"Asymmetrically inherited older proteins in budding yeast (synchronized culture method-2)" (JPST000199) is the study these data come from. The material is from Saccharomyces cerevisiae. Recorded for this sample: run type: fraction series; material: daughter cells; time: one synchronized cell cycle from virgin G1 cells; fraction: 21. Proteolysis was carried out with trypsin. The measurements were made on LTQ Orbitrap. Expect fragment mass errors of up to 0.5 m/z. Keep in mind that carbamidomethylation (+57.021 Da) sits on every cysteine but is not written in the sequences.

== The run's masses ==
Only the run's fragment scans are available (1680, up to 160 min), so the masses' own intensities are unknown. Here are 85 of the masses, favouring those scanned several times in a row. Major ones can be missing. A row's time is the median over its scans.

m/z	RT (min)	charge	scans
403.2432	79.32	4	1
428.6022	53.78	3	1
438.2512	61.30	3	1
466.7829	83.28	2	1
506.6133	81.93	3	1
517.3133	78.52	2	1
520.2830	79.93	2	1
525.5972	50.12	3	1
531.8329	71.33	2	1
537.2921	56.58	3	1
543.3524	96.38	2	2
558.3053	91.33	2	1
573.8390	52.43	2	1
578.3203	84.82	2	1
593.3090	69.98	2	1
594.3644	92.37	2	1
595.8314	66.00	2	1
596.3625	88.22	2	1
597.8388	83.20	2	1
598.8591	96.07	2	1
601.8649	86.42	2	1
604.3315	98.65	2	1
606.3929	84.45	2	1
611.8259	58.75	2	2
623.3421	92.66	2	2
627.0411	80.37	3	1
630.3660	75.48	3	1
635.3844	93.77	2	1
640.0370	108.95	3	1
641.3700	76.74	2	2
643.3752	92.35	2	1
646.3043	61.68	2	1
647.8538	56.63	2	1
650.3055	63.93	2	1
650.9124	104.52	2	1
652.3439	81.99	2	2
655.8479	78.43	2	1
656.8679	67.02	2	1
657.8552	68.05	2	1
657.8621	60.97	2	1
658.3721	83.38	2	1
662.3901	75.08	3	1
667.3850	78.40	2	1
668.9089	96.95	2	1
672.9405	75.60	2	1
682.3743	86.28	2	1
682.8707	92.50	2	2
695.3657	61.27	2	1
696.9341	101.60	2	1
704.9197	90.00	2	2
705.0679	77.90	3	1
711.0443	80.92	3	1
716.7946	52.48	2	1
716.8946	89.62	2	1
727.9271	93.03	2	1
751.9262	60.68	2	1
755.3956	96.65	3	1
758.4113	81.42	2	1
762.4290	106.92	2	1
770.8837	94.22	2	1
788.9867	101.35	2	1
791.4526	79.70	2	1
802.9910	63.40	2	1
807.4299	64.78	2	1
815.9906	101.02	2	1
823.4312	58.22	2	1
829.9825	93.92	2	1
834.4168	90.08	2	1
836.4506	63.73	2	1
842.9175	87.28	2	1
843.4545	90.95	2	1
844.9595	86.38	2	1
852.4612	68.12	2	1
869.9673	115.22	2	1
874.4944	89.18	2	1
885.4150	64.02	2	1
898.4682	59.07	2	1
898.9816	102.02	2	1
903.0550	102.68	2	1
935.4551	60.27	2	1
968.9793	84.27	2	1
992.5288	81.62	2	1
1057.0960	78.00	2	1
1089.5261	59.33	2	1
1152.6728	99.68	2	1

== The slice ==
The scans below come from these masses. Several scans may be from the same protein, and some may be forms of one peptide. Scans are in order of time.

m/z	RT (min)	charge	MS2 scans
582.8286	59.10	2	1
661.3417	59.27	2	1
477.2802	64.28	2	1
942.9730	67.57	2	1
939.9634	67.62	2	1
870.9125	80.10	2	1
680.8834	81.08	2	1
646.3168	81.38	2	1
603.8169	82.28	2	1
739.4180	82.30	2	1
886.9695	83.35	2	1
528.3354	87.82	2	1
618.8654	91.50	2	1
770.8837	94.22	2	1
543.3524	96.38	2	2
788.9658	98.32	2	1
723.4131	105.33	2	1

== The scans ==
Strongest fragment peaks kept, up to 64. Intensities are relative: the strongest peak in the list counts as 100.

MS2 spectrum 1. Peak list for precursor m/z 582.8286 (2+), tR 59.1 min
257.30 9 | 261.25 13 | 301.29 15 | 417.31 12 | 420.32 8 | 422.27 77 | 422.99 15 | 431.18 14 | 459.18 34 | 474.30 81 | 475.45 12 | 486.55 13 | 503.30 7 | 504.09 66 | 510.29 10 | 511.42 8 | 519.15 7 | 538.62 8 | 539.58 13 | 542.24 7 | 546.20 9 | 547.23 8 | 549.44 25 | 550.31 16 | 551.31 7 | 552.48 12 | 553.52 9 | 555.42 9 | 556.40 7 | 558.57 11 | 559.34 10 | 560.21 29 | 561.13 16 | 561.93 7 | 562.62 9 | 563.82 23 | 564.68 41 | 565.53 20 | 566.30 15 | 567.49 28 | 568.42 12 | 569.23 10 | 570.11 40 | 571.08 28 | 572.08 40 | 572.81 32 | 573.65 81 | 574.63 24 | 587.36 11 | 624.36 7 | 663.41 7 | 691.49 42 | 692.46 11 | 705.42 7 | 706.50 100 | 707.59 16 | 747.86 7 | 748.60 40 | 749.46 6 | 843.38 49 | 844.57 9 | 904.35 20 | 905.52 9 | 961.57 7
Proposed peptide: SAYHLIGGVGGK[Label:13C(6)]
How sure: 0.98
Explained peaks: y5 at 422.99; y8 at 706.50; y9 at 843.38; y9++ at 422.27; y10++ at 504.09; b4 at 459.18; b5 at 572.08; a4 at 431.18; p-H2O++ at 573.65; y8 iso1 at 707.59; y9 iso1 at 844.57

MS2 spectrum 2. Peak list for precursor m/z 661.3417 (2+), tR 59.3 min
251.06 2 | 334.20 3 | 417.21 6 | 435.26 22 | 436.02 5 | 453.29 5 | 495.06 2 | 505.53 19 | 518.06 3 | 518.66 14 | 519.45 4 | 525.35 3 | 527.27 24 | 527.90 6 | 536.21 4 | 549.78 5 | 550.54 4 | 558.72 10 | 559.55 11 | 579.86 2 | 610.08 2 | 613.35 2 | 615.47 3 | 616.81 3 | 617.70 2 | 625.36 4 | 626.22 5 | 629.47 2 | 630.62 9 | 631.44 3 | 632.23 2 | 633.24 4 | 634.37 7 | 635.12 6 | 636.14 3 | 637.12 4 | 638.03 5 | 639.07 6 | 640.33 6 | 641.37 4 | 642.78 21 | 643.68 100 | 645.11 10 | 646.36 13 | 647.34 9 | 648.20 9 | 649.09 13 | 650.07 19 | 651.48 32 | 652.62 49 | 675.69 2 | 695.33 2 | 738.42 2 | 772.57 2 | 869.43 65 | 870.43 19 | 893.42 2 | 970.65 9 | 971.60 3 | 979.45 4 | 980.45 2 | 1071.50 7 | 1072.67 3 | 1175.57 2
Proposed peptide: YSTTPLQNTYK[Label:13C(6)]
How sure: 0.99
Explained peaks: y3 at 417.21; y6 at 772.57; y7 at 869.43; y8 at 970.65; y9 at 1071.50; y9++ at 536.21; b2 at 251.06; b4 at 453.29; y9-H2O++ at 527.27; b3-H2O at 334.20; b6-H2O at 645.11; b4-H2O or y7++ at 435.26; p-H2O++ at 652.62; y7 iso1 at 870.43; y8 iso1 at 971.60; y9 iso1 at 1072.67

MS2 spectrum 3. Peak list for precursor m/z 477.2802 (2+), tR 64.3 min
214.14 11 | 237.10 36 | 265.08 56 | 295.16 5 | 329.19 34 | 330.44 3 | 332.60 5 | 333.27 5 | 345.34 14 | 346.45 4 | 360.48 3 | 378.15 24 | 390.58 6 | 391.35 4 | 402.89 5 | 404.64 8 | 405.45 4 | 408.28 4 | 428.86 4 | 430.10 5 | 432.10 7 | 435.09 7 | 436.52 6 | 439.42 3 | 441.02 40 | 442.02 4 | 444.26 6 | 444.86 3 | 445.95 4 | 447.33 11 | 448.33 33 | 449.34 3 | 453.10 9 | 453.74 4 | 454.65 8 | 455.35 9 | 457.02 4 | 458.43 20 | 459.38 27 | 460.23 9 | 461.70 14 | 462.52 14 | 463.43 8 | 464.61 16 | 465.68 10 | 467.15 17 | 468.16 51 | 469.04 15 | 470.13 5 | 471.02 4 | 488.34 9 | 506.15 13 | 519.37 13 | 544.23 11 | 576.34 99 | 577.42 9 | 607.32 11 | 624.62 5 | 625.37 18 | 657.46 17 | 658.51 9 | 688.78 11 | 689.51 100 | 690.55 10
Proposed peptide: TYIGALPGR[Label:13C(6)]
How sure: 0.95
Explained peaks: y4 at 448.33; y5 at 519.37; y6 at 576.34; y7 at 689.51; y7++ at 345.34; b2 at 265.08; b3 at 378.15; b5 at 506.15; a2 at 237.10; p-H2O++ at 468.16; y4 iso1 at 449.34; y6 iso1 at 577.42; y7 iso1 at 690.55

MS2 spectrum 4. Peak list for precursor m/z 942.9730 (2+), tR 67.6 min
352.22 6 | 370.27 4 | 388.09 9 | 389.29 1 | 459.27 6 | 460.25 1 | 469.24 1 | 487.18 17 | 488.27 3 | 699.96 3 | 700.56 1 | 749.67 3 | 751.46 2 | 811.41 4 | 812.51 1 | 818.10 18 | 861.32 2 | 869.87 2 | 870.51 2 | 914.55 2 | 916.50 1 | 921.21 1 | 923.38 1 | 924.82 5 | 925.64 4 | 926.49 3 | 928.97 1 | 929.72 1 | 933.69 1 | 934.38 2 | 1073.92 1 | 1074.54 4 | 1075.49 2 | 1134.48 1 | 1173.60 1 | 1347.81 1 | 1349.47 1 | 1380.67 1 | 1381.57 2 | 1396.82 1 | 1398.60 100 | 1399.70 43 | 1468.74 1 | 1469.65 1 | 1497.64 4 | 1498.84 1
Proposed peptide: YSHVPQVCYGSALQAAK[Label:13C(6)]
How sure: 0.99
Explained peaks: y10 at 1074.54; y13 at 1398.60; y13++ at 699.96; y14 at 1497.64; y14++ at 749.67; y15++ at 818.10; b3 at 388.09; b4 at 487.18; b7 at 811.41; b9 at 1134.48; b3-H2O at 370.27; a4 at 459.27; b3 iso1 at 389.29; b4 iso1 at 488.27; b7 iso1 at 812.51; y10 iso1 at 1075.49; y13 iso1 at 1399.70; y14 iso1 at 1498.84

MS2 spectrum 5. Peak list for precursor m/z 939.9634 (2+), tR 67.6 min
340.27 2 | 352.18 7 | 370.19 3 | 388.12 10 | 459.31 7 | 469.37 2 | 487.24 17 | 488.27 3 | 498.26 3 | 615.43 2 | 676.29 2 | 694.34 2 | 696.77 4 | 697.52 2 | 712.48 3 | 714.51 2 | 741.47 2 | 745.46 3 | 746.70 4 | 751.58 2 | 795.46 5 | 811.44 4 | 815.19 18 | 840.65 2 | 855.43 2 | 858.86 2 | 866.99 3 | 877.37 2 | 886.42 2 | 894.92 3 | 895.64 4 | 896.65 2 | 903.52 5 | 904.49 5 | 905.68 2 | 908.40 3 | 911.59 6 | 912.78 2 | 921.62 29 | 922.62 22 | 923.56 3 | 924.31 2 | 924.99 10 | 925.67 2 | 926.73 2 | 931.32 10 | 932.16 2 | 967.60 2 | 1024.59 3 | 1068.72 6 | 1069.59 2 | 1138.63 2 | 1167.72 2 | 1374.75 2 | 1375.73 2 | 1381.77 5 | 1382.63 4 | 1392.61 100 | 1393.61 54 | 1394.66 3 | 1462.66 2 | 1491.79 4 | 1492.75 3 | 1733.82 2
Relative to scan 4, this peptide measures about 6.02 Da lighter. Shared peaks include scan 4's b3, b4 and b7. Shifted by that mass, divided by the ion's charge: that scan's y13 to 1392.61, y14 to 1491.79, y14++ to 746.70, y15++ to 815.19.
Proposed peptide: YSHVPQVCYGSALQAAK
How sure: 0.99
Explained peaks: y8 at 745.46; y9 at 908.40; y11 at 1167.72; y13 at 1392.61; y14 at 1491.79; y14++ at 746.70; y15++ at 815.19; b3 at 388.12; b4 at 487.24; b6 at 712.48; b7 at 811.44; b13 at 1462.66; b16++ at 866.99; y13-H2O at 1374.75; b3-H2O at 370.19; b4-H2O at 469.37; b6-H2O at 694.34; a4 at 459.31; p-H2O++ at 931.32; b4 iso1 at 488.27; y13 iso1 at 1393.61; y14 iso1 at 1492.75

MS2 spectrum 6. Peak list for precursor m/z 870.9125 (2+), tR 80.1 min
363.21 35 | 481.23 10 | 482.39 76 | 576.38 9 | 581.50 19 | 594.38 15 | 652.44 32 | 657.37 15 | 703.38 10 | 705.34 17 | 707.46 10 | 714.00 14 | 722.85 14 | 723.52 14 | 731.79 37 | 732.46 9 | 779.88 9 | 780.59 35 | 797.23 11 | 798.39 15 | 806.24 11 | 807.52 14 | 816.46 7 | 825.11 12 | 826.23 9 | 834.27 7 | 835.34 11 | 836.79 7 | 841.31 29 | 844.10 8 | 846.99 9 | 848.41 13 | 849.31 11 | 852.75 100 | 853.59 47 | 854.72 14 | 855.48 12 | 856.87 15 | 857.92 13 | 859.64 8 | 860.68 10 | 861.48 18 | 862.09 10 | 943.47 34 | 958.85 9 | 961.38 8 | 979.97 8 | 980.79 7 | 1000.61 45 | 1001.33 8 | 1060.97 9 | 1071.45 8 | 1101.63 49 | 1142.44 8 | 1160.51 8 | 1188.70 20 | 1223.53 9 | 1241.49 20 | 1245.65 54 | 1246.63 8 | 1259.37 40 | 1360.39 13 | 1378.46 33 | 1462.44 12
Proposed peptide: FMGCGSTGYQAVLSTR[Label:13C(6)]
How sure: 0.99
Explained peaks: y4 at 482.39; y5 at 581.50; y6 at 652.44; y7 at 780.59; y8 at 943.47; y9 at 1000.61; y10 at 1101.63; y11 at 1188.70; y12 at 1245.65; y13++ at 703.38; y14++ at 731.79; b8 at 798.39; b9 at 961.38; b11 at 1160.51; b10-H2O at 1071.45; b11-H2O at 1142.44; b12-H2O at 1241.49; p-H2O++ at 862.09; y12 iso1 at 1246.63

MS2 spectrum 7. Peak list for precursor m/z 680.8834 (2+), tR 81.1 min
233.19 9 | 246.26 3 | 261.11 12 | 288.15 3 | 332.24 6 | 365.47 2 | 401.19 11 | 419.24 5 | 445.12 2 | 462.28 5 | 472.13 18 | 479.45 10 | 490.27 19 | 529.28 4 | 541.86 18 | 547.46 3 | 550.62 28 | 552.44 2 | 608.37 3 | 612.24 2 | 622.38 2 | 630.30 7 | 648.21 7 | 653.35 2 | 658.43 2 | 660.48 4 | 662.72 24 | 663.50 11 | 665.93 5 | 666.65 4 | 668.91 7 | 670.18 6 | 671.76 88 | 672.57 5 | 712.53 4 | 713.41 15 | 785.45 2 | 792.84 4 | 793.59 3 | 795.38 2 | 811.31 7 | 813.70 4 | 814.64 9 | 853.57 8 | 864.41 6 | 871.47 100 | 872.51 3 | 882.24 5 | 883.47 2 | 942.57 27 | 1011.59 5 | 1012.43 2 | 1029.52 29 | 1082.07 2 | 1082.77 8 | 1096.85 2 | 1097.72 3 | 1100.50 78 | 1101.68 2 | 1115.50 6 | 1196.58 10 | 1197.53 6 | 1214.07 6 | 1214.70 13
Proposed peptide: unknown

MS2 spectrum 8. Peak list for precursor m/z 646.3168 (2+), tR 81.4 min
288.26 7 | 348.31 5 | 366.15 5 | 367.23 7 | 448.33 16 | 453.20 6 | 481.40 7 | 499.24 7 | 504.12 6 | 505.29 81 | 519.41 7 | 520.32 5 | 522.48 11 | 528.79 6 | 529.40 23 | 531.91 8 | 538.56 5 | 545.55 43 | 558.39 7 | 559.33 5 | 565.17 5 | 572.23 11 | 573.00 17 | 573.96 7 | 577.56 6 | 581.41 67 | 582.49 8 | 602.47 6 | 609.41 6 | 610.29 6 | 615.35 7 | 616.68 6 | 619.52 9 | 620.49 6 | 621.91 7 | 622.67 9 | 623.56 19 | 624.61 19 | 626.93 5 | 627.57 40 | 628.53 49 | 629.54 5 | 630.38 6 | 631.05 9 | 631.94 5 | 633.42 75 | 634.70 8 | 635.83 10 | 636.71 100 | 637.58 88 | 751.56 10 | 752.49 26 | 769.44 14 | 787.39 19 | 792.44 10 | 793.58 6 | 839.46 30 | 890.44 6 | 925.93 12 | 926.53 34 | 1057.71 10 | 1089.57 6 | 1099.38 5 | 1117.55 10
Proposed peptide: FSMSSLQGCIR[Label:13C(6)]
How sure: 0.98
Explained peaks: y6 at 752.49; y7 at 839.46; y8 at 926.53; y9 at 1057.71; y9++ at 529.40; y10++ at 573.00; b3 at 366.15; b4 at 453.20; b3-H2O at 348.31

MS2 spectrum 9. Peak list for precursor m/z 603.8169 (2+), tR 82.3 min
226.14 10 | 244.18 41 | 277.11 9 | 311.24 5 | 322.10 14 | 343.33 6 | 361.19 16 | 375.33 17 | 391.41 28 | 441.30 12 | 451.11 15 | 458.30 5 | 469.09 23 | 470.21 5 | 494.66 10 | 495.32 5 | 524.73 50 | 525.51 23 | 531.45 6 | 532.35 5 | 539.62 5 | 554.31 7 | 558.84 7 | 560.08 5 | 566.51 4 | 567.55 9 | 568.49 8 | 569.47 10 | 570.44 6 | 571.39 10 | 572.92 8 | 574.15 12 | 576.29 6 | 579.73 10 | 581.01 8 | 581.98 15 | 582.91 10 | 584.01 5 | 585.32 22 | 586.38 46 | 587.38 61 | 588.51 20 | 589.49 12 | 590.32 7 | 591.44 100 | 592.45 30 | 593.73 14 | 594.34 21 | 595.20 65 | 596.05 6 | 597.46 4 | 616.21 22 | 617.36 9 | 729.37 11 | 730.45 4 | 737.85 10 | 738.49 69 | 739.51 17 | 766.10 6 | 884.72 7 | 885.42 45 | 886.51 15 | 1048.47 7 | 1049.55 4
Proposed peptide: SAYFFPNNLK[Label:13C(6)]
How sure: 0.99
Explained peaks: y5 at 591.44; y6 at 738.49; y7 at 885.42; y8 at 1048.47; y8++ at 524.73; b3 at 322.10; b4 at 469.09; b5 at 616.21; b4-H2O at 451.11; p-H2O++ at 595.20; b4 iso1 at 470.21; y5 iso1 at 592.45; b5 iso1 at 617.36; y6 iso1 at 739.51; y7 iso1 at 886.51; y8 iso1 at 1049.55

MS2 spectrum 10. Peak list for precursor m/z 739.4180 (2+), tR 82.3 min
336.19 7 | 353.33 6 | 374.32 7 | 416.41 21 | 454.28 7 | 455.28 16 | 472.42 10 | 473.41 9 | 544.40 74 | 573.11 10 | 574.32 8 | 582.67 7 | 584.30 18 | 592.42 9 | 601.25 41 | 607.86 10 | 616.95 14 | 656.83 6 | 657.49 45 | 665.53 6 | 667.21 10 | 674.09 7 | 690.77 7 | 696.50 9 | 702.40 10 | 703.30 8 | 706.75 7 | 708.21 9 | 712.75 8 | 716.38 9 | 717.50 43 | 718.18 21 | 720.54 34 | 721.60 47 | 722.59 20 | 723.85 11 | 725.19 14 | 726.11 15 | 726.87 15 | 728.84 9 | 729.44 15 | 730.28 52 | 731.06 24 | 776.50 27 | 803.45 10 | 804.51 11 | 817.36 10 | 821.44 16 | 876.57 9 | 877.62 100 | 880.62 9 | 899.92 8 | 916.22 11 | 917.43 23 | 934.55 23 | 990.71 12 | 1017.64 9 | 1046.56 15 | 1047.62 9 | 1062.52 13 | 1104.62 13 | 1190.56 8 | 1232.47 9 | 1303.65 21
Proposed peptide: MNQNITLIQQIR[Label:13C(6)]
How sure: 0.99
Explained peaks: y6 at 776.50; y7 at 877.62; y8 at 990.71; y9 at 1104.62; y10++ at 616.95; y11++ at 674.09; b3 at 374.32; b5 at 601.25; b6 at 702.40; b5-NH3 at 584.30; p-H2O++ at 730.28

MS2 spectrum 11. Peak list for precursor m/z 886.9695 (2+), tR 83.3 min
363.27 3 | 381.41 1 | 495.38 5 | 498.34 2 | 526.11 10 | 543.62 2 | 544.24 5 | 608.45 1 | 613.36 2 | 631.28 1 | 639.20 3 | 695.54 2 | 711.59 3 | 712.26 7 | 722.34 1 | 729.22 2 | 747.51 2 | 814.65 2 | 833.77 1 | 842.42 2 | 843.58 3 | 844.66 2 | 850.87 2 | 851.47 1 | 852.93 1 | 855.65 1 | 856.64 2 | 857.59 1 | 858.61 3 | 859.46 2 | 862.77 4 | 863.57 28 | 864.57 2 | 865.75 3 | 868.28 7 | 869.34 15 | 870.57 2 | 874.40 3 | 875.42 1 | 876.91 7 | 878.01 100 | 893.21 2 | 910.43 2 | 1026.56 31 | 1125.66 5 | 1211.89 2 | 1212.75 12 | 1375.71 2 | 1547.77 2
Proposed peptide: QPATYSVYPASISLNR[Label:13C(6)]
How sure: 0.99
Explained peaks: y4 at 495.38; y5 at 608.45; y6 at 695.54; y8 at 863.57; y9 at 1026.56; y10 at 1125.66; y11 at 1212.75; y12 at 1375.71; b5-NH3 at 544.24; b6-NH3 at 631.28; p-H2O++ at 878.01; y8 iso1 at 864.57

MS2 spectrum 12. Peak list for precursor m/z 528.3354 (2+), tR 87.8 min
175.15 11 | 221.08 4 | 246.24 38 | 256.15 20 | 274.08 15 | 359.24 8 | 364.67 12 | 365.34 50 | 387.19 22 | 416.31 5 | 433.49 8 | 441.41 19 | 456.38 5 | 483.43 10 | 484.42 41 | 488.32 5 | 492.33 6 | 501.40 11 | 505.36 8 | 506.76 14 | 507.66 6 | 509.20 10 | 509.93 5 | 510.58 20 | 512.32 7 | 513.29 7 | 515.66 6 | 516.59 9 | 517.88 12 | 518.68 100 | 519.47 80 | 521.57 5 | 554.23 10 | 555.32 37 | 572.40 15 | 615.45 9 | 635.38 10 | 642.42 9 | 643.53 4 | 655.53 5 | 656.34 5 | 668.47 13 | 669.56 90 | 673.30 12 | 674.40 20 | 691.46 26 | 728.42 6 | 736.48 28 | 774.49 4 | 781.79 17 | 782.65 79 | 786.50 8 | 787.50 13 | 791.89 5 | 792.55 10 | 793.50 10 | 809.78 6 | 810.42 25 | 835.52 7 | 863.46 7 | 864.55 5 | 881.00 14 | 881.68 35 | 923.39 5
Proposed peptide: unassigned

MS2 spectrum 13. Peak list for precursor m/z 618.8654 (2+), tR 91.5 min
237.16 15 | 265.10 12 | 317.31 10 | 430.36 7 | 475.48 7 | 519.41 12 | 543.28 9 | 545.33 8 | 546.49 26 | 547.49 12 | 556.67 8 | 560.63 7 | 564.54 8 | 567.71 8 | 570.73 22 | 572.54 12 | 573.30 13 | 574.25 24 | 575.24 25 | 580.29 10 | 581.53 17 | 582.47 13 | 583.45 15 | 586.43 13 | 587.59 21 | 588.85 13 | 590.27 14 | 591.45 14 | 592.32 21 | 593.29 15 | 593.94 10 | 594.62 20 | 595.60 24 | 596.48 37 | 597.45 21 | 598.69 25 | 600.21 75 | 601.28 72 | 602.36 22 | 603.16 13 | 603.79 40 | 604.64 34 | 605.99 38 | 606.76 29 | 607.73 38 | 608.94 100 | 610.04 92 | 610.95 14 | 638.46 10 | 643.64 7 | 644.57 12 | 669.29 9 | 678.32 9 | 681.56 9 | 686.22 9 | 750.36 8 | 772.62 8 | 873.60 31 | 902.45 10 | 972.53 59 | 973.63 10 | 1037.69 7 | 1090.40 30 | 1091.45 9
Proposed peptide: TYVTQTLLGLK
How sure: 0.99
Explained peaks: y3 at 317.31; y4 at 430.36; y5 at 543.28; y6 at 644.57; y7 at 772.62; y8 at 873.60; y9 at 972.53; b2 at 265.10; b10 at 1090.40; b5-H2O at 575.24; b8-H2O at 902.45; a2 at 237.16; y9 iso1 at 973.63; b10 iso1 at 1091.45

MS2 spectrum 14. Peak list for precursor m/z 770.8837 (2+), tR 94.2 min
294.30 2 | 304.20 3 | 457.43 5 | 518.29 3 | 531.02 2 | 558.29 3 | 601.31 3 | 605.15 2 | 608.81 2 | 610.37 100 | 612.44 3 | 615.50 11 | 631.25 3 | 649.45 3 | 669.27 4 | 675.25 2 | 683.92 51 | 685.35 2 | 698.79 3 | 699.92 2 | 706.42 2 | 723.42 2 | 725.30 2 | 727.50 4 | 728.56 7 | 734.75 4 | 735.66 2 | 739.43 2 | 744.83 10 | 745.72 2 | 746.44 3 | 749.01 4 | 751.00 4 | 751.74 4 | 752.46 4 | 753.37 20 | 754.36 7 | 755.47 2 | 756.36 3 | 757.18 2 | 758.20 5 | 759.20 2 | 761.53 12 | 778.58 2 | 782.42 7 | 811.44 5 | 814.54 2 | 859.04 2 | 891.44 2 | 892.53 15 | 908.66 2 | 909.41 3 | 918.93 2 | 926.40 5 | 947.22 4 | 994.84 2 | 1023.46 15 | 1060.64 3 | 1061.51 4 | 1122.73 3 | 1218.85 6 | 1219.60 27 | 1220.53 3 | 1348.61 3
Proposed peptide: SSFPVMNYGTYLR[Label:13C(6)]
How sure: 0.99
Explained peaks: y3 at 457.43; y4 at 558.29; y5 at 615.50; y7 at 892.53; y8 at 1023.46; y9 at 1122.73; y10 at 1219.60; y10++ at 610.37; y11++ at 683.92; y12++ at 727.50; b5 at 518.29; b6 at 649.45; b8 at 926.40; y11-H2O at 1348.61; b3-H2O at 304.20; b6-H2O at 631.25; b7-NH3 at 746.44; b8-NH3 at 909.41; y10 iso1 at 1220.53

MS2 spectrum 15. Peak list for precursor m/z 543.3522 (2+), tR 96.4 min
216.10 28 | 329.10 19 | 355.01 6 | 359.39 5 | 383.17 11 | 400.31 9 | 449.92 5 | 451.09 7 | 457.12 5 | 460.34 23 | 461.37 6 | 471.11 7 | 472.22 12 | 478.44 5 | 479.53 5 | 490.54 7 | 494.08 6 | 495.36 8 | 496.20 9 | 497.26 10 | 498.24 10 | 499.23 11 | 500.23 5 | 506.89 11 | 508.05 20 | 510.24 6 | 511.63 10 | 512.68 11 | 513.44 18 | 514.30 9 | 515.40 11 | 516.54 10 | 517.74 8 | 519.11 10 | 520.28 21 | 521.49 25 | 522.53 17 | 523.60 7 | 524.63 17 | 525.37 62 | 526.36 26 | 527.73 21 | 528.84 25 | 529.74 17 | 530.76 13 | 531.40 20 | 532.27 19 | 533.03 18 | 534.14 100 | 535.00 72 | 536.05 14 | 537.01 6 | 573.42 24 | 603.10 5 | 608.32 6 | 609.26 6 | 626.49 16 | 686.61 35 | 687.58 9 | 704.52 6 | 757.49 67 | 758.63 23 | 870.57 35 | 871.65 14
Proposed peptide: TNIALLTVLK
How sure: 0.99
Explained peaks: y3 at 359.39; y4 at 460.34; y5 at 573.42; y6 at 686.61; y7 at 757.49; y8 at 870.57; b2 at 216.10; b3 at 329.10; b4 at 400.31; b5 at 513.44; b6 at 626.49; b4-NH3 at 383.17; b5-H2O at 495.36; b5-NH3 at 496.20; b6-H2O at 608.32; b6-NH3 at 609.26; p-H2O++ at 534.14; y4 iso1 at 461.37; y6 iso1 at 687.58; y7 iso1 at 758.63; y8 iso1 at 871.65

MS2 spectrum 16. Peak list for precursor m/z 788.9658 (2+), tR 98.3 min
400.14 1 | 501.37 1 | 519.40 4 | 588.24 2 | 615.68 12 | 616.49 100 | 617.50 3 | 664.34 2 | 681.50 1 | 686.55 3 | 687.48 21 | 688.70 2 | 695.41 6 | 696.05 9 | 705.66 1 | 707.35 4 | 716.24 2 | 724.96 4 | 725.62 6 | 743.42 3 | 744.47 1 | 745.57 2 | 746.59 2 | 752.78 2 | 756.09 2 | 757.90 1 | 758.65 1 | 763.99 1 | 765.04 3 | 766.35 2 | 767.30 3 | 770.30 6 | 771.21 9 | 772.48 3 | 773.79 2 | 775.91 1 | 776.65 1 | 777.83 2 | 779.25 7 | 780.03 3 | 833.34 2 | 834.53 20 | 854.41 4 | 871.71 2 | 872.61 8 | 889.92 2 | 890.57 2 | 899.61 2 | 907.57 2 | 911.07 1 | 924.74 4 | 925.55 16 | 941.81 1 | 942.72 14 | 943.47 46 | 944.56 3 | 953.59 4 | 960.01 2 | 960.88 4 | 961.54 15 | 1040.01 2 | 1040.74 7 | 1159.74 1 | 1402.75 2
Proposed peptide: unknown

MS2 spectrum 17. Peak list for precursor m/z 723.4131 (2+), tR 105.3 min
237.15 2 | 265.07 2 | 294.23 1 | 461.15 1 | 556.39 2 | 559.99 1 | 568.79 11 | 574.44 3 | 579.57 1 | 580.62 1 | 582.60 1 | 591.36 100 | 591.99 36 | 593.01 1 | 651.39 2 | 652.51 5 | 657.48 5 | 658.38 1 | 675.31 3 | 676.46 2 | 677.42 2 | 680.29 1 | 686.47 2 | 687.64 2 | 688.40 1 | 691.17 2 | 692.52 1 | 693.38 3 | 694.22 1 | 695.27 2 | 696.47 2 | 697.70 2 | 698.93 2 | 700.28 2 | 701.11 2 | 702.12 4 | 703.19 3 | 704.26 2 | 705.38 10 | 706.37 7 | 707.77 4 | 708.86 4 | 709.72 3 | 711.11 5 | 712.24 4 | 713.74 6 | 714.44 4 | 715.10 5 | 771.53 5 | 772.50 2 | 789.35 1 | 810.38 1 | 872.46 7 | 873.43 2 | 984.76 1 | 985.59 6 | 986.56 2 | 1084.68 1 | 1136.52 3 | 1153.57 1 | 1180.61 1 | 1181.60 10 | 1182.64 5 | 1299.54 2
Proposed peptide: TYPVITNPFLFK[Label:13C(6)]
How sure: 0.99
Explained peaks: y7 at 872.46; y8 at 985.59; y10 at 1181.60; y10++ at 591.36; b5 at 574.44; b6 at 675.31; a2 at 237.15; p-H2O++ at 714.44; y7 iso1 at 873.43; y8 iso1 at 986.56; y10 iso1 at 1182.64

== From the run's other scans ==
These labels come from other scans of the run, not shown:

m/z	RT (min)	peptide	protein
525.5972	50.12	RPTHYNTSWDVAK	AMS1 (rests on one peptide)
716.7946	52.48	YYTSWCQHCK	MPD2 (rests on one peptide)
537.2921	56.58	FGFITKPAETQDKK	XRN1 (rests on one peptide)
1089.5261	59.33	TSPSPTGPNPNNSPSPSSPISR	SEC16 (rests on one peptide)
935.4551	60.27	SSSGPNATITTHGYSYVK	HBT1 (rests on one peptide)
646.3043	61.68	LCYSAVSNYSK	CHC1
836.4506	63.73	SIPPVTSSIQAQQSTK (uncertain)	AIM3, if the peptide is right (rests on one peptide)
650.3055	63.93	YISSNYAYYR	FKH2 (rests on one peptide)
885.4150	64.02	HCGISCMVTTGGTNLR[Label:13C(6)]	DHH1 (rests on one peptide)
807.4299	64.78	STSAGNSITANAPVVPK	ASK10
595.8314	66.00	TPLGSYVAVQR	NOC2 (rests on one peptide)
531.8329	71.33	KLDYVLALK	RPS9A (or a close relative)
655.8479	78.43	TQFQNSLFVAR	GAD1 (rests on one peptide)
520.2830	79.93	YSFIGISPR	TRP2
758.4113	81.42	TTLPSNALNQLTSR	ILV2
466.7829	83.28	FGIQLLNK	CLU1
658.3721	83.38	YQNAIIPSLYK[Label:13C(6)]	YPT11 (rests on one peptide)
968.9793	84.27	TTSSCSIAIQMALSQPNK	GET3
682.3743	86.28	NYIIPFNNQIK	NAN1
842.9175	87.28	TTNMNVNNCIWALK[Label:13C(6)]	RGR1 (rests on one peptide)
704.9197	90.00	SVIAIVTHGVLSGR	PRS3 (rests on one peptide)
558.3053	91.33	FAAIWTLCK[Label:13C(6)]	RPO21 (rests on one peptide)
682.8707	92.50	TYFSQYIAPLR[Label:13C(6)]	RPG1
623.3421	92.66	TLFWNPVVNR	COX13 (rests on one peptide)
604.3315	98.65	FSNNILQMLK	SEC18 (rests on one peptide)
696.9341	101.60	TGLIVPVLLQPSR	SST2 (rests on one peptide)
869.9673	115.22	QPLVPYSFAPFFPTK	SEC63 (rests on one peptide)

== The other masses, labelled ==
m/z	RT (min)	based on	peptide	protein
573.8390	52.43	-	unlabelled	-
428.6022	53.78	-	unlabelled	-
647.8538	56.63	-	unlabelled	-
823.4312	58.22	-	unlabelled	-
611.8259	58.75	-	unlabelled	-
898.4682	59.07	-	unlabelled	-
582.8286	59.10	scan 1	SAYHLIGGVGGK[Label:13C(6)]	SEC24
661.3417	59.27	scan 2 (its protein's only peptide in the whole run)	YSTTPLQNTYK[Label:13C(6)]	RMD9 (rests on one peptide)
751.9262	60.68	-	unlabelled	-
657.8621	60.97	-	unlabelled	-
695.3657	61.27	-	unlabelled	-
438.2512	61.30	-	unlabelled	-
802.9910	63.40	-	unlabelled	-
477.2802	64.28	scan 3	TYIGALPGR[Label:13C(6)]	PIM1
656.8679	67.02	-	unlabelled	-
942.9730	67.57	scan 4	YSHVPQVCYGSALQAAK[Label:13C(6)]	SFB3
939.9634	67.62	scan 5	YSHVPQVCYGSALQAAK	SFB3
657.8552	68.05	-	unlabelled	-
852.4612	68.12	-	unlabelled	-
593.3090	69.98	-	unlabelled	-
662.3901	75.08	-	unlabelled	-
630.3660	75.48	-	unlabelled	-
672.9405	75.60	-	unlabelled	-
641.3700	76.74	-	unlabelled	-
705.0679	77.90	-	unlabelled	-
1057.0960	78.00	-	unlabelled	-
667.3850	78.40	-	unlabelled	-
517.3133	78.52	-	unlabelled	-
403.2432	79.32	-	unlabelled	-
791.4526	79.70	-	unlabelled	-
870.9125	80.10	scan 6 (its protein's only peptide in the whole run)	FMGCGSTGYQAVLSTR[Label:13C(6)]	YPR147C (rests on one peptide)
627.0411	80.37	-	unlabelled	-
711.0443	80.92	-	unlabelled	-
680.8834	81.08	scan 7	unlabelled	-
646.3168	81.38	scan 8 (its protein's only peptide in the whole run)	FSMSSLQGCIR[Label:13C(6)]	MRP1 (rests on one peptide)
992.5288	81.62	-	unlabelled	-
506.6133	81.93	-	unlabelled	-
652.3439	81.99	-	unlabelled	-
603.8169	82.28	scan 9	SAYFFPNNLK[Label:13C(6)]	SKI3
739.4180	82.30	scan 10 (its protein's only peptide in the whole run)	MNQNITLIQQIR[Label:13C(6)]	SPT7 (rests on one peptide)
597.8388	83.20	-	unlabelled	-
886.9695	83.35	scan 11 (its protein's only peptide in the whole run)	QPATYSVYPASISLNR[Label:13C(6)]	RFX1 (rests on one peptide)
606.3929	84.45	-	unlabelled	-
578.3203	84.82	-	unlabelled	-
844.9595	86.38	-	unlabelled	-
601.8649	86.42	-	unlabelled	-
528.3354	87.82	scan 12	unlabelled	-
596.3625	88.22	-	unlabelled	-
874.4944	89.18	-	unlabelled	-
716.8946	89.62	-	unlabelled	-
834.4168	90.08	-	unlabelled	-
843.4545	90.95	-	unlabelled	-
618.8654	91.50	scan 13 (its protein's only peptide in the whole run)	TYVTQTLLGLK	CDC15 (rests on one peptide)
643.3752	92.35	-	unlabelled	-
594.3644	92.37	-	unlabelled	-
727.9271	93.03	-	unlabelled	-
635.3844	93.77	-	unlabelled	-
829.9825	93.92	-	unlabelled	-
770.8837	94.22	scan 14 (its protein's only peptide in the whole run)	SSFPVMNYGTYLR[Label:13C(6)]	PPM1 (rests on one peptide)
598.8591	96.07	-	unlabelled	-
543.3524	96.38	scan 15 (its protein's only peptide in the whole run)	TNIALLTVLK	BRR2 (rests on one peptide)
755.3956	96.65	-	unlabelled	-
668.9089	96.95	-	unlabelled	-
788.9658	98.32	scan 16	unlabelled	-
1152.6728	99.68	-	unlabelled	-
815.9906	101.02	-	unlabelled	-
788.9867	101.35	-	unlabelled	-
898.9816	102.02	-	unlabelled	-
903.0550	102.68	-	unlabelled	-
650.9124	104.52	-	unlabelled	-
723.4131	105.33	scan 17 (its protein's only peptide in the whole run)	TYPVITNPFLFK[Label:13C(6)]	LAG1 (rests on one peptide)
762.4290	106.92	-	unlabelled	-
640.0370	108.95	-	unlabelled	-